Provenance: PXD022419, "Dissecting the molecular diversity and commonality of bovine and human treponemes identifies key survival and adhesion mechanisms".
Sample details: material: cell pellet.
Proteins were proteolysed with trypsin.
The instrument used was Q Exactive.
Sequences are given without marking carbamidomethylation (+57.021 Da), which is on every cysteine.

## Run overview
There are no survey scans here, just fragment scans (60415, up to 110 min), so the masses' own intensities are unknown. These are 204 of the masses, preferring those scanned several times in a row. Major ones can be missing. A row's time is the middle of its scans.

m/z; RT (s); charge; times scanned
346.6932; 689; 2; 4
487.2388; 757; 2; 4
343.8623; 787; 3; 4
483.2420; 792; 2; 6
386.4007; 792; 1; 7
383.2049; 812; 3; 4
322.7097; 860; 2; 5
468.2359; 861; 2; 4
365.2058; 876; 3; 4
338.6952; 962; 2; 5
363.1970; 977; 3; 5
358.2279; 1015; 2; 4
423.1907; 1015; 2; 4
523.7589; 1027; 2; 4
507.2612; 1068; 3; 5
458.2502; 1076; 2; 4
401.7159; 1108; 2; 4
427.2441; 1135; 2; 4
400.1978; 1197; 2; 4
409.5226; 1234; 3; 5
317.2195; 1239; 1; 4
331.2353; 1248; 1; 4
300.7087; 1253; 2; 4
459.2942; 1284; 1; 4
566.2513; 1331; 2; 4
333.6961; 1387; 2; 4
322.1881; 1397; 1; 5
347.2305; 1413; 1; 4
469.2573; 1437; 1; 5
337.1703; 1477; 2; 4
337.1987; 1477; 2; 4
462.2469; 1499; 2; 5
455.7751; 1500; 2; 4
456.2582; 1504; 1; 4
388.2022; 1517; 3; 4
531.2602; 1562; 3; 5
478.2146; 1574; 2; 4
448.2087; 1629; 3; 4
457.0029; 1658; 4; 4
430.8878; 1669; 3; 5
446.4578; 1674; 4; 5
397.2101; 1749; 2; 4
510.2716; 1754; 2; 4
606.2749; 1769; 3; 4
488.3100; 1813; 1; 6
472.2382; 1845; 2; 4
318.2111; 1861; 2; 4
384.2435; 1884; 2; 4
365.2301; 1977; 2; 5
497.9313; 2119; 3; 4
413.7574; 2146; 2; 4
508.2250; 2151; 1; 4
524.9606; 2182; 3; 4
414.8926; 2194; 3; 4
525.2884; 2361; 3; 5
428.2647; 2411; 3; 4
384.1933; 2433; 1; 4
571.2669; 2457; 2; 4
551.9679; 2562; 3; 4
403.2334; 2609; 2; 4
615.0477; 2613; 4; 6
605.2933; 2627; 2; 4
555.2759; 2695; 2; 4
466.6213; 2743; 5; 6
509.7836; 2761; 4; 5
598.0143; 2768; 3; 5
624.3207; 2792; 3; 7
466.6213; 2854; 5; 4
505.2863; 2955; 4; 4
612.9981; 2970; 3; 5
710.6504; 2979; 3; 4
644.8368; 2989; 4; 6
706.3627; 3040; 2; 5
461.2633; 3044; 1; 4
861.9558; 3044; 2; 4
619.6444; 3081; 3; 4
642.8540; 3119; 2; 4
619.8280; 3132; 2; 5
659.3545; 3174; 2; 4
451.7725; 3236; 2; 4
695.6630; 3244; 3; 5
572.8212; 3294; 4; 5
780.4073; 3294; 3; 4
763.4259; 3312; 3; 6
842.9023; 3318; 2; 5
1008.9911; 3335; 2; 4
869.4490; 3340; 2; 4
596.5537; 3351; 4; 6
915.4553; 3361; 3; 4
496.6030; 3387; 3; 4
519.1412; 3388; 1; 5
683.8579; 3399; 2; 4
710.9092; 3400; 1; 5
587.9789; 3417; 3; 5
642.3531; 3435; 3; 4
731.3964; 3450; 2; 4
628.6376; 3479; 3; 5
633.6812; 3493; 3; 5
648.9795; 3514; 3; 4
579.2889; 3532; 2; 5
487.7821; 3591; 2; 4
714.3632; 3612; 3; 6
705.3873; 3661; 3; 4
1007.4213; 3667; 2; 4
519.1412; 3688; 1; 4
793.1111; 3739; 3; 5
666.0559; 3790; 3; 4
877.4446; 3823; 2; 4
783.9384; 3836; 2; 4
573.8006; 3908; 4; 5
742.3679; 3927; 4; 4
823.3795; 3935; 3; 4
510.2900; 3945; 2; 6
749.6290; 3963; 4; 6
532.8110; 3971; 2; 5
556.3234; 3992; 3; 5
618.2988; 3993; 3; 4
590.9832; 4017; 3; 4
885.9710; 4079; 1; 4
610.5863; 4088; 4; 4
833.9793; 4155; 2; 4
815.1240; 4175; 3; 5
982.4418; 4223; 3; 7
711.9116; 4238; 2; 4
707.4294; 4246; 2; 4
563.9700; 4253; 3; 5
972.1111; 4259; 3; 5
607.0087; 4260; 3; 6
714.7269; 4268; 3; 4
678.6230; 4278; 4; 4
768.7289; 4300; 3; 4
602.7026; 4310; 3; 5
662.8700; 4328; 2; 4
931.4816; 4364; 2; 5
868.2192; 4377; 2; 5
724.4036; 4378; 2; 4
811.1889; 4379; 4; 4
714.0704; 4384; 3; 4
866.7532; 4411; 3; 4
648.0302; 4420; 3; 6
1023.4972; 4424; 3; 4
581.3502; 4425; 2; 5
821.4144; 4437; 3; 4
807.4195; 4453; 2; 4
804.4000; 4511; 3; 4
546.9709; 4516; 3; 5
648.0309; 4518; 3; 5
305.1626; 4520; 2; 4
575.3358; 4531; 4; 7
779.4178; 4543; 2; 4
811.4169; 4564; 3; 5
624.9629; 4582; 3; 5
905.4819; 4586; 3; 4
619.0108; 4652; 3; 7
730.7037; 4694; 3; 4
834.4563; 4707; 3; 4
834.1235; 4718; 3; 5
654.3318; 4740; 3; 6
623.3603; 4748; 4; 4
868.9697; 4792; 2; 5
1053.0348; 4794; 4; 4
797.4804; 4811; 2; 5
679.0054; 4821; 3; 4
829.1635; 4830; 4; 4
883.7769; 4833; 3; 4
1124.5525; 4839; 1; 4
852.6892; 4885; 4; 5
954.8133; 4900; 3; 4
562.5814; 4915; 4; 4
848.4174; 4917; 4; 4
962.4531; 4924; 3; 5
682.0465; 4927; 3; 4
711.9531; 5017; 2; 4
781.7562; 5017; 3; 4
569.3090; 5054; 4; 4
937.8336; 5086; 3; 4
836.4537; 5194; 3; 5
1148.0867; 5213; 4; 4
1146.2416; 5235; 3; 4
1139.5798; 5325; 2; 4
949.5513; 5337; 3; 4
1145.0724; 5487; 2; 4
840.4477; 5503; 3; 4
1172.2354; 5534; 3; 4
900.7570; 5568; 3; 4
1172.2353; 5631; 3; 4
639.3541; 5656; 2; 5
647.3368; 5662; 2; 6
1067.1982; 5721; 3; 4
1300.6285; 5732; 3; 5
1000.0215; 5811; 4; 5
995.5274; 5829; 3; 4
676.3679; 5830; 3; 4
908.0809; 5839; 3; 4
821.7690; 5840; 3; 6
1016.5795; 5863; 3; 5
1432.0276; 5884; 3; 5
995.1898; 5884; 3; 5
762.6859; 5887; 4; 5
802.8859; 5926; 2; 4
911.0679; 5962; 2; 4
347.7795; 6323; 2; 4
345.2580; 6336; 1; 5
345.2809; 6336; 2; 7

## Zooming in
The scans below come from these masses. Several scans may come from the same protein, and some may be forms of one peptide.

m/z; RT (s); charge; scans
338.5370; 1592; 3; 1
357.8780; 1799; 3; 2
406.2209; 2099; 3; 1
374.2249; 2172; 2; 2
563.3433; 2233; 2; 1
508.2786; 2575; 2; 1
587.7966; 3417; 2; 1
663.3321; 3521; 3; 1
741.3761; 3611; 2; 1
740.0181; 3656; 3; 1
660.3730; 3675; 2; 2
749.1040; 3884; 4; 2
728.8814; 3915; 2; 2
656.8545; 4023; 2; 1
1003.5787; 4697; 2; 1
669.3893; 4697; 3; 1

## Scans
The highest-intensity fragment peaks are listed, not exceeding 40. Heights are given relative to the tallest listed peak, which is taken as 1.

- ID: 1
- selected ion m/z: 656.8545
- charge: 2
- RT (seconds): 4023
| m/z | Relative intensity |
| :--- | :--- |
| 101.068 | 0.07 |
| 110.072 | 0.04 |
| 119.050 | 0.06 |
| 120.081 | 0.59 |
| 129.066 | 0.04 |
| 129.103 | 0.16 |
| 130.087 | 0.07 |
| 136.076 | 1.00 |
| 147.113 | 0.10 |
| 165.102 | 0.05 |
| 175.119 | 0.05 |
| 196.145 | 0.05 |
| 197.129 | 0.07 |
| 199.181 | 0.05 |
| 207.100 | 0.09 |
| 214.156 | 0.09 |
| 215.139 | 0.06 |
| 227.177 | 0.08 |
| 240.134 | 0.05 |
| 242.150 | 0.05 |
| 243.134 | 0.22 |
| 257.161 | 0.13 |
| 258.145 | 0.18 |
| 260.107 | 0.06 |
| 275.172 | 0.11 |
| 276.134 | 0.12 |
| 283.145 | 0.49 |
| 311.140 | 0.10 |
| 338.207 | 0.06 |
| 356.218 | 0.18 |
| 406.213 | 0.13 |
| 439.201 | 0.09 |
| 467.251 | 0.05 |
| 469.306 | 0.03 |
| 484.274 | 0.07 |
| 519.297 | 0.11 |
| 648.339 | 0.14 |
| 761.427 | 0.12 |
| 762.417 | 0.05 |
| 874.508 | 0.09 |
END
Ranked matches:
1. YFQIIELMQK: 99%
From: Choline/ethanolamine kinase (TPHV1_100007, A0A0B7GT37, Treponema phagedenis)
Explained peaks: 120.08 (immonium F) | 129.10 (y1-H2O) | 130.09 (y1-NH3) | 136.08 (immonium Y) | 147.11 (y1) | 199.18 (int II-CO) | 214.16 (int QI-CO) | 215.14 (int IE-CO) | 227.18 (int II) | 242.15 (int QI) | 243.13 (int IE) | 257.16 (y2-H2O) | 258.15 (y2-NH3) | 260.11 (int MQ) | 275.17 (y2) | 276.13 (int FQ) | 283.15 (a2) | 311.14 (b2) | 338.21 (int IIE-H2O) | 356.22 (int IIE) | 406.21 (y3) | 439.20 (b3) | 469.31 (int IIEL) | 484.27 (int QIIE) | 519.30 (y4) | 648.34 (y5) | 761.43 (y6) | 874.51 (y7)

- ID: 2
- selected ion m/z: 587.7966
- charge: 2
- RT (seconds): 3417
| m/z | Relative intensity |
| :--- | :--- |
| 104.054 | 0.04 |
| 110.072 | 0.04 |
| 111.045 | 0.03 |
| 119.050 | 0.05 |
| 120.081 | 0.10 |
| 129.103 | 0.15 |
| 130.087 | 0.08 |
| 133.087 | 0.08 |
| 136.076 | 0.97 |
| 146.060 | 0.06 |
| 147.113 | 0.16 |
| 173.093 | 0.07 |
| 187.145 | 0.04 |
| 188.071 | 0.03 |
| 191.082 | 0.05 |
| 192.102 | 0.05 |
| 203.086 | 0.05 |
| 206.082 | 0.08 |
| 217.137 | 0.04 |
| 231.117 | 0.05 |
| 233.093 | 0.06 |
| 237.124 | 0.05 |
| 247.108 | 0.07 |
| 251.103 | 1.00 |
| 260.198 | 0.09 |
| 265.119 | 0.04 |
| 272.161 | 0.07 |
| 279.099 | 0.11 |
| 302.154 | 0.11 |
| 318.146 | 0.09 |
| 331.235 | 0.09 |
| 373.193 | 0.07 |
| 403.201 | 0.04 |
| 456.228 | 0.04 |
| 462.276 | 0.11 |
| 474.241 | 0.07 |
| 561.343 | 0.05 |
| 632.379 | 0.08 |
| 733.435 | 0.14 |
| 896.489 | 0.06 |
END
Ranked matches:
1. DYYTAVMAIK: 99%
From: Choline/ethanolamine kinase (TPHV1_100007, A0A0B7GT37, Treponema phagedenis)
Explained peaks: 104.05 (immonium M) | 129.10 (y1-H2O) | 130.09 (y1-NH3) | 136.08 (immonium Y) | 147.11 (y1) | 173.09 (int TA) | 203.09 (int MA) | 231.12 (int VM) | 237.12 (int YT-CO) | 247.11 (int YT-H2O) | 251.10 (a2) | 260.20 (y2) | 265.12 (int YT) | 272.16 (int TAV) | 279.10 (b2) | 302.15 (int AVM) | 331.24 (y3) | 373.19 (int AVMA) | 403.20 (int TAVM) | 462.28 (y4) | 561.34 (y5) | 632.38 (y6) | 733.44 (y7) | 896.49 (y8)

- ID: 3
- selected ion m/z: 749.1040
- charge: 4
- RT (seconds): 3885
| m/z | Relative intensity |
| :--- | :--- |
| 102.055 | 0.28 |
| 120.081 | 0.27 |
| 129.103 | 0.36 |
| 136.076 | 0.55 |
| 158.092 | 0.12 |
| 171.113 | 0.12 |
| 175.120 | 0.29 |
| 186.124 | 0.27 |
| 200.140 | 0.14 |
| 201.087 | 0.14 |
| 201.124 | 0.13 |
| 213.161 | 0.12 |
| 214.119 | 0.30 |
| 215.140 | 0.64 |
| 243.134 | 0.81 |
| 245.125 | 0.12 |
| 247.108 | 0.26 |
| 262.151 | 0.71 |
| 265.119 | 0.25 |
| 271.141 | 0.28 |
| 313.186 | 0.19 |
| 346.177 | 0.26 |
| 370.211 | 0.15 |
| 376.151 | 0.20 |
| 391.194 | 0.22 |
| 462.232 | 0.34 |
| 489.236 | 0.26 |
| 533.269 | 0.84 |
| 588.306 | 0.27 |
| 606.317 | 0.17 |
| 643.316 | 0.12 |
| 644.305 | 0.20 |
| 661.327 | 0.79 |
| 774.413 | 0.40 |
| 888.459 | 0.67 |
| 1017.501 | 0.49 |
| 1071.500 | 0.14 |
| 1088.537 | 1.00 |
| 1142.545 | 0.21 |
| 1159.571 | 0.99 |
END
Ranked matches: unassigned
A peptide near this m/z would explain some peaks: LEYTVIGVNVAAENLQAAESR (3+, m/z 749.73): 175.12 (y1) | 243.13 (b2) | 262.15 (y2) | 391.19 (y3) | 462.23 (y4) | 533.27 (y5) | 606.32 (b5) | 661.33 (y6) | 774.41 (y7) | 888.46 (y8) | 1017.50 (y9) | 1088.54 (y10) | 1159.57 (y11)

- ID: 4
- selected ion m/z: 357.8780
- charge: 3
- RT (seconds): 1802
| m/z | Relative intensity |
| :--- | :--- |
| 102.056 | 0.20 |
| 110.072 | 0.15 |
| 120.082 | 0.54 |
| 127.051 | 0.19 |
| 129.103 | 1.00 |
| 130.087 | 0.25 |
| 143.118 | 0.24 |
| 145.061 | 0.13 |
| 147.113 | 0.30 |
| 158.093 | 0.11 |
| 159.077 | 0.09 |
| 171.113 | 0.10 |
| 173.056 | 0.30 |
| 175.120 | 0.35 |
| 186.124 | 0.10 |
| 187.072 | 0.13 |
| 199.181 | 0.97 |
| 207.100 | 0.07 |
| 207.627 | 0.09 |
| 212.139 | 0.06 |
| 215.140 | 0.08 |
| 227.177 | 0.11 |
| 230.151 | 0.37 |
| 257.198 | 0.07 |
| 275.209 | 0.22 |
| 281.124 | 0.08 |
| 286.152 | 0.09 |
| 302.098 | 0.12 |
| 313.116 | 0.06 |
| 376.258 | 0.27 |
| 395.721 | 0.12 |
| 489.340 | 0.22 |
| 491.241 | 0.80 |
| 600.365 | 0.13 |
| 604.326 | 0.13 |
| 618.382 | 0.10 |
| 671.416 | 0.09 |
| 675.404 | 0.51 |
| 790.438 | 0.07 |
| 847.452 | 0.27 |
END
Ranked matches:
1. TEGIPTLGKR: 60%
From: Choline/ethanolamine kinase (TPHV1_100007, A0A0B7GT37, Treponema phagedenis), if the peptide is right
Explained peaks: 102.06 (immonium E) | 158.09 (y1-NH3) | 175.12 (y1) | 671.42 (y6)

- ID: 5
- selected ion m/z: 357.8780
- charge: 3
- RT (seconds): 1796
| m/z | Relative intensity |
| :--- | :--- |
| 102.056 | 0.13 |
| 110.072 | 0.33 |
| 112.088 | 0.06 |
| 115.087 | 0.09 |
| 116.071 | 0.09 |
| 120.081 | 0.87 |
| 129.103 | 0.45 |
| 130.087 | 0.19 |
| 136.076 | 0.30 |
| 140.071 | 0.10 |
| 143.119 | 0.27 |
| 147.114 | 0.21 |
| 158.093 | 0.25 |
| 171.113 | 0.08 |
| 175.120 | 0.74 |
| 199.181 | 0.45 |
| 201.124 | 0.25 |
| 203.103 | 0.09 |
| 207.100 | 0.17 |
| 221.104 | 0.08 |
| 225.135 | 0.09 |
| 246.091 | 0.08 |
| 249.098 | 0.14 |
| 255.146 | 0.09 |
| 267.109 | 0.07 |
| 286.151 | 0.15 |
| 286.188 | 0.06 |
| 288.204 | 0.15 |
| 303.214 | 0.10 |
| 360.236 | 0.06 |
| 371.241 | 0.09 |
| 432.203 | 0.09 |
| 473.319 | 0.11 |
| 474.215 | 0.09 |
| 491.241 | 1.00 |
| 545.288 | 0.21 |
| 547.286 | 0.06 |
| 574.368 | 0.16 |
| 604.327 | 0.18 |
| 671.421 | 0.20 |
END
Ranked matches:
1. TEGIPTLGKR: 99%
From: Choline/ethanolamine kinase (TPHV1_100007, A0A0B7GT37, Treponema phagedenis)
Explained peaks: 102.06 (immonium E) | 112.09 (immonium R-NH3) | 158.09 (y1-NH3) | 175.12 (y1) | 203.10 (a2) | 286.19 (y2-NH3) | 303.21 (y2) | 360.24 (y3) | 473.32 (y4) | 574.37 (y5) | 671.42 (y6)

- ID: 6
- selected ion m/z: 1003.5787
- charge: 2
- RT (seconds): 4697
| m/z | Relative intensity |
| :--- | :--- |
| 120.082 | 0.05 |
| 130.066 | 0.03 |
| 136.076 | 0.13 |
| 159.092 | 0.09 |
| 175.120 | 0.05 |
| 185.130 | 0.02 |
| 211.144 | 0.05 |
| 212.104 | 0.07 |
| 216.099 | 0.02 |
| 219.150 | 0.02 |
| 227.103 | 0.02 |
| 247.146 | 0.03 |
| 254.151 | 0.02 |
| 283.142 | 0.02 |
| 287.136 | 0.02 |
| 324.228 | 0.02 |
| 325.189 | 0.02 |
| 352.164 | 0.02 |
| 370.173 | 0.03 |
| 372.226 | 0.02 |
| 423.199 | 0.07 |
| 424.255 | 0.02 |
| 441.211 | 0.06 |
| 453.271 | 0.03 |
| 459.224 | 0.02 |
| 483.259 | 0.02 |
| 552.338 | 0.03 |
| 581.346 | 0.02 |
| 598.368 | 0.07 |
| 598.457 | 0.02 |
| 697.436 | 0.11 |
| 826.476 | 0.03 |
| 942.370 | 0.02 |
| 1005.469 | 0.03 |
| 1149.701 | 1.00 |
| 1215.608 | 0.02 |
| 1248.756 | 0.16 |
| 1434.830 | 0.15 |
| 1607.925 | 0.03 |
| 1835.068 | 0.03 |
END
Ranked matches:
1. ISAGATAWVPLIEVPNLVR: 90%
From: 23S rRNA (Guanosine(2251)-2'-O)-methyltransferase RlmB (rlmB, A0A0B7GUS9, Treponema phagedenis)
Explained peaks: 159.09 (immonium W) | 175.12 (y1) | 211.14 (int PL) | 212.10 (int PN) | 216.10 (int SAG) | 254.15 (b3-H2O) | 287.14 (int SAGA) | 324.23 (int PLI) | 325.19 (int PNL) | 424.26 (int VPNL) | 453.27 (int PLIE) | 483.26 (b6-H2O) | 552.34 (int PLIEV) | 581.35 (y5-NH3) | 598.37 (y5) | 697.44 (y6) | 826.48 (y7) | 1149.70 (y10) | 1248.76 (y11) | 1434.83 (y12)

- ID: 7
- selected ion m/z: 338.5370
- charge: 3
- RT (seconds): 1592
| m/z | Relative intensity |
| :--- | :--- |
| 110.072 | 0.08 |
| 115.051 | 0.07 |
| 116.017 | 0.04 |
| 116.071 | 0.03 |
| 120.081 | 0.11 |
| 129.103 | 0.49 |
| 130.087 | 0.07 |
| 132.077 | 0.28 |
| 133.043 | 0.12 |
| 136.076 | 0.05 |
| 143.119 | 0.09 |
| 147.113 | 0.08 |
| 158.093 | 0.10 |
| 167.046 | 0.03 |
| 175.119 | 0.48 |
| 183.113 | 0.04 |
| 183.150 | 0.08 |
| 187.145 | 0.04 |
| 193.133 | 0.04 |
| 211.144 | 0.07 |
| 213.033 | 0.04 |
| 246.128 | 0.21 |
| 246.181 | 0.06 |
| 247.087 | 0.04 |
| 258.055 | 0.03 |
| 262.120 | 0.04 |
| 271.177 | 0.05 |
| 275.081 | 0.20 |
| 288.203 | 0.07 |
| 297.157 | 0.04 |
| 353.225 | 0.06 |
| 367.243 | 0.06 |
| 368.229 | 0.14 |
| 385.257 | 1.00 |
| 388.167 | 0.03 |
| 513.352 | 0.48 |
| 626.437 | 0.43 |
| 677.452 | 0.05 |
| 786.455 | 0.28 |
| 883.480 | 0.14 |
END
Ranked matches:
1. INCLKPLR: 99%
From: Choline/ethanolamine kinase (TPHV1_100007, A0A0B7GT37, Treponema phagedenis)
Explained peaks: 133.04 (immonium C(cam)) | 158.09 (y1-NH3) | 175.12 (y1) | 183.15 (int PL-CO) | 193.13 (y3^2) | 211.14 (int PL) | 247.09 (int NC-CO) | 271.18 (y2-NH3) | 275.08 (int NC) | 288.20 (y2) | 367.24 (y3-H2O) | 368.23 (y3-NH3) | 385.26 (y3) | 388.17 (b3) | 513.35 (y4) | 626.44 (y5) | 883.48 (y7-NH3)

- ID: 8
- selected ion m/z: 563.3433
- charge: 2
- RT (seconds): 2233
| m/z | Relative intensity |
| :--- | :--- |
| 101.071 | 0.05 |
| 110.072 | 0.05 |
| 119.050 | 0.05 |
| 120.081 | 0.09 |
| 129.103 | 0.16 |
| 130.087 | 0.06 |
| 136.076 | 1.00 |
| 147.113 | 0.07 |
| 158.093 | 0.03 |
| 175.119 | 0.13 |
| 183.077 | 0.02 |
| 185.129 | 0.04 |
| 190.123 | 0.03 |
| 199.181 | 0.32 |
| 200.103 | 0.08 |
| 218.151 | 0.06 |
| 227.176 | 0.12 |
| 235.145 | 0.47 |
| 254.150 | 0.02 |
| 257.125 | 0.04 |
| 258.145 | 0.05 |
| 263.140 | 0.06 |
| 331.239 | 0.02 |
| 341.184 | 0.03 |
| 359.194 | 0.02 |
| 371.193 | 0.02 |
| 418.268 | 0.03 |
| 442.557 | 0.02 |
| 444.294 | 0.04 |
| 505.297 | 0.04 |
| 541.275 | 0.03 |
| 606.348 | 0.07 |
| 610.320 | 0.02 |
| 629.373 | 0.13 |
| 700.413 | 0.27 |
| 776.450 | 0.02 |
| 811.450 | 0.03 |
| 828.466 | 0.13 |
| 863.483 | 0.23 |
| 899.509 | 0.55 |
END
Ranked matches:
1. IIAQAGQLGVR: 99%
From: 23S rRNA (Guanosine(2251)-2'-O)-methyltransferase RlmB (rlmB, A0A0B7GUS9, Treponema phagedenis)
Explained peaks: 101.07 (immonium Q) | 158.09 (y1-NH3) | 175.12 (y1) | 199.18 (a2) | 227.18 (b2) | 257.13 (int QAG) | 444.29 (y4) | 629.37 (y6) | 700.41 (y7) | 811.45 (y8-NH3) | 828.47 (y8) | 899.51 (y9)
Probably co-isolated: YVSGITSSLAK (2+, m/z 563.31): 147.11 (y1) | 218.15 (y2) | 263.14 (b2) | 418.27 (y4) | 505.30 (y5) | 606.35 (y6) | 776.45 (y8) | 863.48 (y9)

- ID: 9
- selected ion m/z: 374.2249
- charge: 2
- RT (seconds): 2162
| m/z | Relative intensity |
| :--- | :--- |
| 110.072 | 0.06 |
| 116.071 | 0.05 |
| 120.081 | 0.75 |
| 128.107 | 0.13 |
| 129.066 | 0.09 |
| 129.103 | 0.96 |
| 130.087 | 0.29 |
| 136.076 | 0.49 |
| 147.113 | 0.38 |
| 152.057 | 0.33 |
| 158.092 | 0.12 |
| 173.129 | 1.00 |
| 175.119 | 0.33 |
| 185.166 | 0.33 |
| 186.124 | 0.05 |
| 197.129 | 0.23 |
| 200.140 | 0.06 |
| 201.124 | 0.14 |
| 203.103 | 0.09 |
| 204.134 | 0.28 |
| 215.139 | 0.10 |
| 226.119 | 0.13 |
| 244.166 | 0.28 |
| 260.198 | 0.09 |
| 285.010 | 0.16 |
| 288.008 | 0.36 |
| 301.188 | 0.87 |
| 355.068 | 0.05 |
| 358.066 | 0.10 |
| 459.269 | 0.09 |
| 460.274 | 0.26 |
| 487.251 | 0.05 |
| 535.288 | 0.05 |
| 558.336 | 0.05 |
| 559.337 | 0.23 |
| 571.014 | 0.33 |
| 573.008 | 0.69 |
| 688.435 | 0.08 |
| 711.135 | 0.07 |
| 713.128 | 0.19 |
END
Ranked matches:
1. VISFPGK: 70%
From: Threonylcarbamoyladenosine tRNA methylthiotransferase MtaB (mtaB, A0A0B7GZC5, Treponema phagedenis), if the peptide is right
Explained peaks: 120.08 (immonium F) | 129.10 (y1-H2O) | 130.09 (y1-NH3) | 147.11 (y1) | 185.17 (a2) | 186.12 (y2-H2O) | 204.13 (y2) | 301.19 (y3) | 535.29 (y5)

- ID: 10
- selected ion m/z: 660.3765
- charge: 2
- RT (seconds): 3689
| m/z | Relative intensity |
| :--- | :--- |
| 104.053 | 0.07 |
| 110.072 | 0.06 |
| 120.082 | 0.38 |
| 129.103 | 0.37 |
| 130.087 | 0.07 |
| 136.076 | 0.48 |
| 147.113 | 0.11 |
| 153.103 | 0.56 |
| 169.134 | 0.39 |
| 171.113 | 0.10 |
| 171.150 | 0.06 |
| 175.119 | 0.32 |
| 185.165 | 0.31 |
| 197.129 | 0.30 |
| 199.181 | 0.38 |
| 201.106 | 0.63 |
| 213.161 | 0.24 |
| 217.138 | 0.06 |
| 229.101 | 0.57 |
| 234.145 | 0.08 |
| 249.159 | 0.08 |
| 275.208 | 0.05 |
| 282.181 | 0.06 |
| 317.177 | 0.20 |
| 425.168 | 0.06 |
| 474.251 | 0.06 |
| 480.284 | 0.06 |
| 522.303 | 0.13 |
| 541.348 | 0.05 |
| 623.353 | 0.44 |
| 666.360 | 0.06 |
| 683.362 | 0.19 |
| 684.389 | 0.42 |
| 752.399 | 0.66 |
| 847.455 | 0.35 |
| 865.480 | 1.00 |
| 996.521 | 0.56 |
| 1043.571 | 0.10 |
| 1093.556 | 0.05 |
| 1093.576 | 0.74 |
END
Ranked matches:
1. IIPMIETAYLR: 99%
From: Choline/ethanolamine kinase (TPHV1_100007, A0A0B7GT37, Treponema phagedenis)
Explained peaks: 104.05 (immonium M) | 136.08 (immonium Y) | 175.12 (y1) | 199.18 (a2) | 201.11 (int PM-CO) | 229.10 (int PM) | 522.30 (y4) | 623.35 (y5) | 752.40 (y6) | 865.48 (y7) | 996.52 (y8) | 1093.58 (y9)

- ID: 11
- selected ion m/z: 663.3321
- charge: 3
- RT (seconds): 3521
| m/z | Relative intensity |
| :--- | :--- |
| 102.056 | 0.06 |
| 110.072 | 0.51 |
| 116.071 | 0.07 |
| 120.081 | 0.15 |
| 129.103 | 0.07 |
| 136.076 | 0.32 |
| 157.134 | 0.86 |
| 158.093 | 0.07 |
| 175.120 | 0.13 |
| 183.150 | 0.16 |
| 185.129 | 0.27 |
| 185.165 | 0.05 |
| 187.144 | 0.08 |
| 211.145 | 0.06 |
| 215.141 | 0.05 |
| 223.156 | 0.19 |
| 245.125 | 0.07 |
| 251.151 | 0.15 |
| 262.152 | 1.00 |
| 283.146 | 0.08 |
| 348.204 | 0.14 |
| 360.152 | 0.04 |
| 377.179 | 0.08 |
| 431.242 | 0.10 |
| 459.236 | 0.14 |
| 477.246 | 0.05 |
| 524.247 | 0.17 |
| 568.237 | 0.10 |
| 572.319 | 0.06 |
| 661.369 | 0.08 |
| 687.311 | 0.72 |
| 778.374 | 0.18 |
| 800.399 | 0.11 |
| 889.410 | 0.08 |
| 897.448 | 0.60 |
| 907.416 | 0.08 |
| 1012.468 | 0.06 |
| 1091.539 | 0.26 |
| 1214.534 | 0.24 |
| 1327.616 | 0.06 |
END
Ranked matches:
1. AIEPLHISDDPIYFDSR: 99%
From: Choline/ethanolamine kinase (TPHV1_100007, A0A0B7GT37, Treponema phagedenis)
Explained peaks: 102.06 (immonium E) | 110.07 (immonium H) | 120.08 (immonium F) | 136.08 (immonium Y) | 157.13 (a2) | 158.09 (y1-NH3) | 175.12 (y1) | 183.15 (int PL-CO) | 185.13 (b2) | 211.15 (int PL) | 223.16 (int LH-CO) | 245.13 (y2-NH3) | 251.15 (int LH) | 262.15 (y2) | 348.20 (int PLH) | 360.15 (y3-NH3) | 377.18 (y3) | 431.24 (b8^2) | 477.25 (int EPLH) | 524.25 (y4) | 661.37 (b6) | 687.31 (y5) | 800.40 (y6) | 897.45 (y7) | 1012.47 (y8) | 1091.54 (b10) | 1214.53 (y10) | 1327.62 (y11)

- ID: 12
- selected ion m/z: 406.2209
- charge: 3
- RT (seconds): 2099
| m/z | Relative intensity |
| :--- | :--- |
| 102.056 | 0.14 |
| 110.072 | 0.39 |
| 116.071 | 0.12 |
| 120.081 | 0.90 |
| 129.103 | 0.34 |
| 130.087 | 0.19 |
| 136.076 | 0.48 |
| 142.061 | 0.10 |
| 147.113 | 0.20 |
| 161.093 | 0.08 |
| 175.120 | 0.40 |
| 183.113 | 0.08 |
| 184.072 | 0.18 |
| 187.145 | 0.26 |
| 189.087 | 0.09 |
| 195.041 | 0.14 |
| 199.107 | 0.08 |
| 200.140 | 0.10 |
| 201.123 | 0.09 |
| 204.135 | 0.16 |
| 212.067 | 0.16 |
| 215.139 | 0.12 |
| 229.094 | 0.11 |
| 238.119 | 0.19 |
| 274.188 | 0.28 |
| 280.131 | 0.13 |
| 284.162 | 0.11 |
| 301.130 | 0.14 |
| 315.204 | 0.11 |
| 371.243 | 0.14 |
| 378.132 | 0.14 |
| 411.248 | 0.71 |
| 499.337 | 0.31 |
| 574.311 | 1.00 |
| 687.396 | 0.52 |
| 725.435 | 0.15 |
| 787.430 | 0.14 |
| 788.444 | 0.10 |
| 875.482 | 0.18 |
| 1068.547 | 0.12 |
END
Ranked matches:
1. NNLSTLYHVR: 99%
From: Choline/ethanolamine kinase (TPHV1_100007, A0A0B7GT37, Treponema phagedenis)
Explained peaks: 110.07 (immonium H) | 136.08 (immonium Y) | 161.09 (int ST-CO) | 175.12 (y1) | 183.11 (int LS-H2O) | 187.15 (int TL-CO) | 189.09 (int ST) | 201.12 (int LS) | 212.07 (b2-NH3) | 215.14 (int TL) | 229.09 (b2) | 274.19 (y2) | 301.13 (int YH) | 411.25 (y3) | 574.31 (y4) | 687.40 (y5) | 788.44 (y6) | 875.48 (y7)

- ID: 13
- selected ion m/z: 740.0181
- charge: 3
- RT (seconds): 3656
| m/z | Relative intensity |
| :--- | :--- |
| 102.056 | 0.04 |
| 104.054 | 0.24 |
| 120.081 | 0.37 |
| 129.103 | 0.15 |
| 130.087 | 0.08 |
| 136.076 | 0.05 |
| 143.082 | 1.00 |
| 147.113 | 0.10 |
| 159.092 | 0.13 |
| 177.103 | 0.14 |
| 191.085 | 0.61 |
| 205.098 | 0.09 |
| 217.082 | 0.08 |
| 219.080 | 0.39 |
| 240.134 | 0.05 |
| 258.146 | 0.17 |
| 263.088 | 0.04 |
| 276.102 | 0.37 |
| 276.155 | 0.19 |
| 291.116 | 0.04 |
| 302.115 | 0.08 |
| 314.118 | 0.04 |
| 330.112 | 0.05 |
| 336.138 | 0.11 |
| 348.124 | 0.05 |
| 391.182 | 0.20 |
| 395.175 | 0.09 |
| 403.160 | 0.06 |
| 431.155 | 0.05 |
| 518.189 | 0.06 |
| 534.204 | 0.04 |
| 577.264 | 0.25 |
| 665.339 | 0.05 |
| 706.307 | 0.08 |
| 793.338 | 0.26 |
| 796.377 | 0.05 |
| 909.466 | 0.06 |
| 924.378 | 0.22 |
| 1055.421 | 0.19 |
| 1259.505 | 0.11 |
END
Ranked matches:
1. KYESCEVDNAIIMAAGFGSR: 60%
From: Choline/ethanolamine kinase (TPHV1_100007, A0A0B7GT37, Treponema phagedenis), if the peptide is right
Explained peaks: 102.06 (immonium E) | 104.05 (immonium M) | 120.08 (immonium F) | 136.08 (immonium Y) | 577.26 (y6-NH3) | 665.34 (y7) | 796.38 (y8) | 909.47 (y9)
Probably co-isolated: SMGFMMSEWDEK (2+, m/z 739.30): 147.11 (y1) | 219.08 (b2) | 276.10 (b3) | 276.16 (y2) | 391.18 (y3) | 706.31 (y5) | 793.34 (y6) | 924.38 (y7) | 1055.42 (y8) | 1259.51 (y10)

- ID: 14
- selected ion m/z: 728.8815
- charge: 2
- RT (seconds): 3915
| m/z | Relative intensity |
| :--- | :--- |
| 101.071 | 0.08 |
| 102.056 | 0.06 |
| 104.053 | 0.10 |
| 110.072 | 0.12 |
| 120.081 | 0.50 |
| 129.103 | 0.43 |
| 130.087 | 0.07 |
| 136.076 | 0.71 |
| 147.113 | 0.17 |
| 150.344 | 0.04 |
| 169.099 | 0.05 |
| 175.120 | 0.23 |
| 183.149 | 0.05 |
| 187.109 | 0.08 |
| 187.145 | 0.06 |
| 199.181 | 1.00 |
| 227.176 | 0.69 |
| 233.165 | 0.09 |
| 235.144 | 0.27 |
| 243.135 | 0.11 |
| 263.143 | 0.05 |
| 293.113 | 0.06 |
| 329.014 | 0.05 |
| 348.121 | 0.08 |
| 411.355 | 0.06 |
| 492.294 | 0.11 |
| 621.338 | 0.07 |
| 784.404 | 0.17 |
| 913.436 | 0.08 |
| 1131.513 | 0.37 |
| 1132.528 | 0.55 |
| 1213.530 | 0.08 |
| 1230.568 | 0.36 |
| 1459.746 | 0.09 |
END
Ranked matches:
1. ILVSMEYEGFLR: 99%
From: Choline/ethanolamine kinase (TPHV1_100007, A0A0B7GT37, Treponema phagedenis)
Explained peaks: 102.06 (immonium E) | 104.05 (immonium M) | 120.08 (immonium F) | 136.08 (immonium Y) | 169.10 (int VS-H2O) | 175.12 (y1) | 187.11 (int VS) | 199.18 (a2) | 227.18 (b2) | 293.11 (int EY) | 348.12 (int SME) | 492.29 (y4) | 621.34 (y5) | 784.40 (y6) | 913.44 (y7) | 1131.51 (y9) | 1230.57 (y10)

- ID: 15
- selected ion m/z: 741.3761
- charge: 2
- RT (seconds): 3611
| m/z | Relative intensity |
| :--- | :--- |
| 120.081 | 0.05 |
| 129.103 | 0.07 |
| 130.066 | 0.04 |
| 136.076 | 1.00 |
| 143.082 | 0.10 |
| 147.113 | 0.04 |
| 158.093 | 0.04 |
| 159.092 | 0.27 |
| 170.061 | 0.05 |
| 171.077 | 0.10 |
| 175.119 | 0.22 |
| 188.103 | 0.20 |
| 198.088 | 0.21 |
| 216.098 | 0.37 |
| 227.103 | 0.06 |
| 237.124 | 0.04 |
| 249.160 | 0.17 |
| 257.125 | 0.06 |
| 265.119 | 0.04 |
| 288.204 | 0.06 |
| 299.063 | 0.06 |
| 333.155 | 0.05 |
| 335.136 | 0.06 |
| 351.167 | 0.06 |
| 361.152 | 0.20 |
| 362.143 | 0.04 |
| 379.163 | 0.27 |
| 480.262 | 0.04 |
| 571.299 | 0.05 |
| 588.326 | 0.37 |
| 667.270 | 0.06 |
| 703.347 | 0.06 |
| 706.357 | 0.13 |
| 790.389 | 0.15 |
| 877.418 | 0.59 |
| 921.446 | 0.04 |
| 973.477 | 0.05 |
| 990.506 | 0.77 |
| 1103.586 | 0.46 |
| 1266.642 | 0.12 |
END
Ranked matches:
1. NTYILSSDNWLR: 99%
From: Choline/ethanolamine kinase (TPHV1_100007, A0A0B7GT37, Treponema phagedenis)
Explained peaks: 136.08 (immonium Y) | 158.09 (y1-NH3) | 159.09 (immonium W) | 175.12 (y1) | 188.10 (a2) | 198.09 (b2-H2O) | 216.10 (b2) | 237.12 (int TY-CO) | 265.12 (int TY) | 288.20 (y2) | 351.17 (a3) | 361.15 (b3-H2O) | 379.16 (b3) | 571.30 (y4-NH3) | 588.33 (y4) | 703.35 (y5) | 790.39 (y6) | 877.42 (y7) | 973.48 (y8-NH3) | 990.51 (y8) | 1103.59 (y9) | 1266.64 (y10)

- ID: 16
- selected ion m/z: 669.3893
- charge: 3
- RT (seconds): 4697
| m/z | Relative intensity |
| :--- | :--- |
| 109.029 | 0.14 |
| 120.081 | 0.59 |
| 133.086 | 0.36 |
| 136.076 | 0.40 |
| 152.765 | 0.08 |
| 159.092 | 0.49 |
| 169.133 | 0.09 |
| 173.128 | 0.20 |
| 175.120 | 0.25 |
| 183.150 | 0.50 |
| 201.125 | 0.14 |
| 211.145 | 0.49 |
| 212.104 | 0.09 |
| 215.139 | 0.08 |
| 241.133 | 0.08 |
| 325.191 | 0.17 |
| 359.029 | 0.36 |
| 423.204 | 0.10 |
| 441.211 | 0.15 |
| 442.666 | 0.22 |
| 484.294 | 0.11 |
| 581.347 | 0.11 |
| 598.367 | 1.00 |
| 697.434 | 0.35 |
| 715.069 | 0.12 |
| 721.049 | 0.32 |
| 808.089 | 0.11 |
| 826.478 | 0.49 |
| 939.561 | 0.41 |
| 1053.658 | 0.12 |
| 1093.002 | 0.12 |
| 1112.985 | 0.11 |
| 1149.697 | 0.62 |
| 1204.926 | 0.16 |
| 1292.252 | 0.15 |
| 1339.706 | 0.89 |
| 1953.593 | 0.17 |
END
The same neutral mass as scan 6, in a different charge state and at about the same time. The peaks in common include that scan's y1, y5, y6, y7 and y10.
Ranked matches:
1. ISAGATAWVPLIEVPNLVR: 90%
From: 23S rRNA (Guanosine(2251)-2'-O)-methyltransferase RlmB (rlmB, A0A0B7GUS9, Treponema phagedenis)
Explained peaks: 159.09 (immonium W) | 173.13 (a2) | 175.12 (y1) | 183.15 (int PL-CO) | 201.13 (b2) | 211.15 (int PL) | 212.10 (int PN) | 484.29 (y4-NH3) | 581.35 (y5-NH3) | 598.37 (y5) | 697.43 (y6) | 826.48 (y7) | 939.56 (y8) | 1149.70 (y10)

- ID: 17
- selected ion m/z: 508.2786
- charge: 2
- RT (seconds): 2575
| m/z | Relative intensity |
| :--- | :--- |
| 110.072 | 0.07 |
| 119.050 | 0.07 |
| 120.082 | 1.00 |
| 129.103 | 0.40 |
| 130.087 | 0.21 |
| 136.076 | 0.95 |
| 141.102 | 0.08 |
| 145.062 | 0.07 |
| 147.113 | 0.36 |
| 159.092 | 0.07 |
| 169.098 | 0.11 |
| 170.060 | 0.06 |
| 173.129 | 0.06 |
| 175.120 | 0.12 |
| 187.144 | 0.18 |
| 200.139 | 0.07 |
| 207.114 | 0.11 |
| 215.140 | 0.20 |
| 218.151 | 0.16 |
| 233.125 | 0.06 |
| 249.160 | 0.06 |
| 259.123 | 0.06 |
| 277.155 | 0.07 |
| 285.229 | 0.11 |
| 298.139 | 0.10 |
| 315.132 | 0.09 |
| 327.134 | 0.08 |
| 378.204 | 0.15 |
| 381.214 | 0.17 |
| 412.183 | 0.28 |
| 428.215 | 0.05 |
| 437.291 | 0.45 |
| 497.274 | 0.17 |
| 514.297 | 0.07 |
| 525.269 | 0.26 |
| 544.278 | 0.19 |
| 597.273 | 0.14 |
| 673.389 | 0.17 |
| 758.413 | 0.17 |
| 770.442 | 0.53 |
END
Ranked matches:
1. SGITLYYAK: 99%
From: 23S rRNA (Guanosine(2251)-2'-O)-methyltransferase RlmB (rlmB, A0A0B7GUS9, Treponema phagedenis)
Explained peaks: 129.10 (y1-H2O) | 130.09 (y1-NH3) | 136.08 (immonium Y) | 145.06 (b2) | 147.11 (y1) | 200.14 (y2-H2O) | 218.15 (y2) | 378.20 (int TLY) | 381.21 (y3) | 544.28 (y4) | 758.41 (y6)

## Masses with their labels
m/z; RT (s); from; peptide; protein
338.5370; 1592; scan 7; INCLKPLR; Choline/ethanolamine kinase (A0A0B7GT37)
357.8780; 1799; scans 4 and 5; TEGIPTLGKR; Choline/ethanolamine kinase (A0A0B7GT37)
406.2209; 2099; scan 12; NNLSTLYHVR; Choline/ethanolamine kinase (A0A0B7GT37)
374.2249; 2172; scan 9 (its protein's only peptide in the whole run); VISFPGK (uncertain); mtaB, if the peptide is right (rests on one peptide)
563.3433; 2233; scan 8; IIAQAGQLGVR; rlmB
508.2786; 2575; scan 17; SGITLYYAK; rlmB
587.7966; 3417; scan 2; DYYTAVMAIK; Choline/ethanolamine kinase (A0A0B7GT37)
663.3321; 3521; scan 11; AIEPLHISDDPIYFDSR; Choline/ethanolamine kinase (A0A0B7GT37)
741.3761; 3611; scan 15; NTYILSSDNWLR; Choline/ethanolamine kinase (A0A0B7GT37)
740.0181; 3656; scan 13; KYESCEVDNAIIMAAGFGSR (uncertain); Choline/ethanolamine kinase (A0A0B7GT37), if the peptide is right
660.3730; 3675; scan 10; IIPMIETAYLR; Choline/ethanolamine kinase (A0A0B7GT37)
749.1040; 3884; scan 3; unlabelled; -
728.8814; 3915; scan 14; ILVSMEYEGFLR; Choline/ethanolamine kinase (A0A0B7GT37)
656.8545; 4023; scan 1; YFQIIELMQK; Choline/ethanolamine kinase (A0A0B7GT37)
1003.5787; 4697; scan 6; ISAGATAWVPLIEVPNLVR; rlmB
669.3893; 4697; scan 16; ISAGATAWVPLIEVPNLVR; rlmB

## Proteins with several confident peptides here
- Scans 1, 2, 5, 7, 10, 11, 12, 14 and 15: 9 peptides of Choline/ethanolamine kinase (TPHV1_100007, A0A0B7GT37, Treponema phagedenis). These scans cover residues 8-17, 40-61, 157-166, 171-182, 244-254, 324-331, 372-388 and 585-594 of its 599 residues. Scans 4 and 13 may belong here too.
- Scans 6, 8, 16 and 17: 3 peptides of 23S rRNA (Guanosine(2251)-2'-O)-methyltransferase RlmB (rlmB, A0A0B7GUS9, Treponema phagedenis). These scans cover residues 23-31, 39-49 and 153-171 of its 255 residues.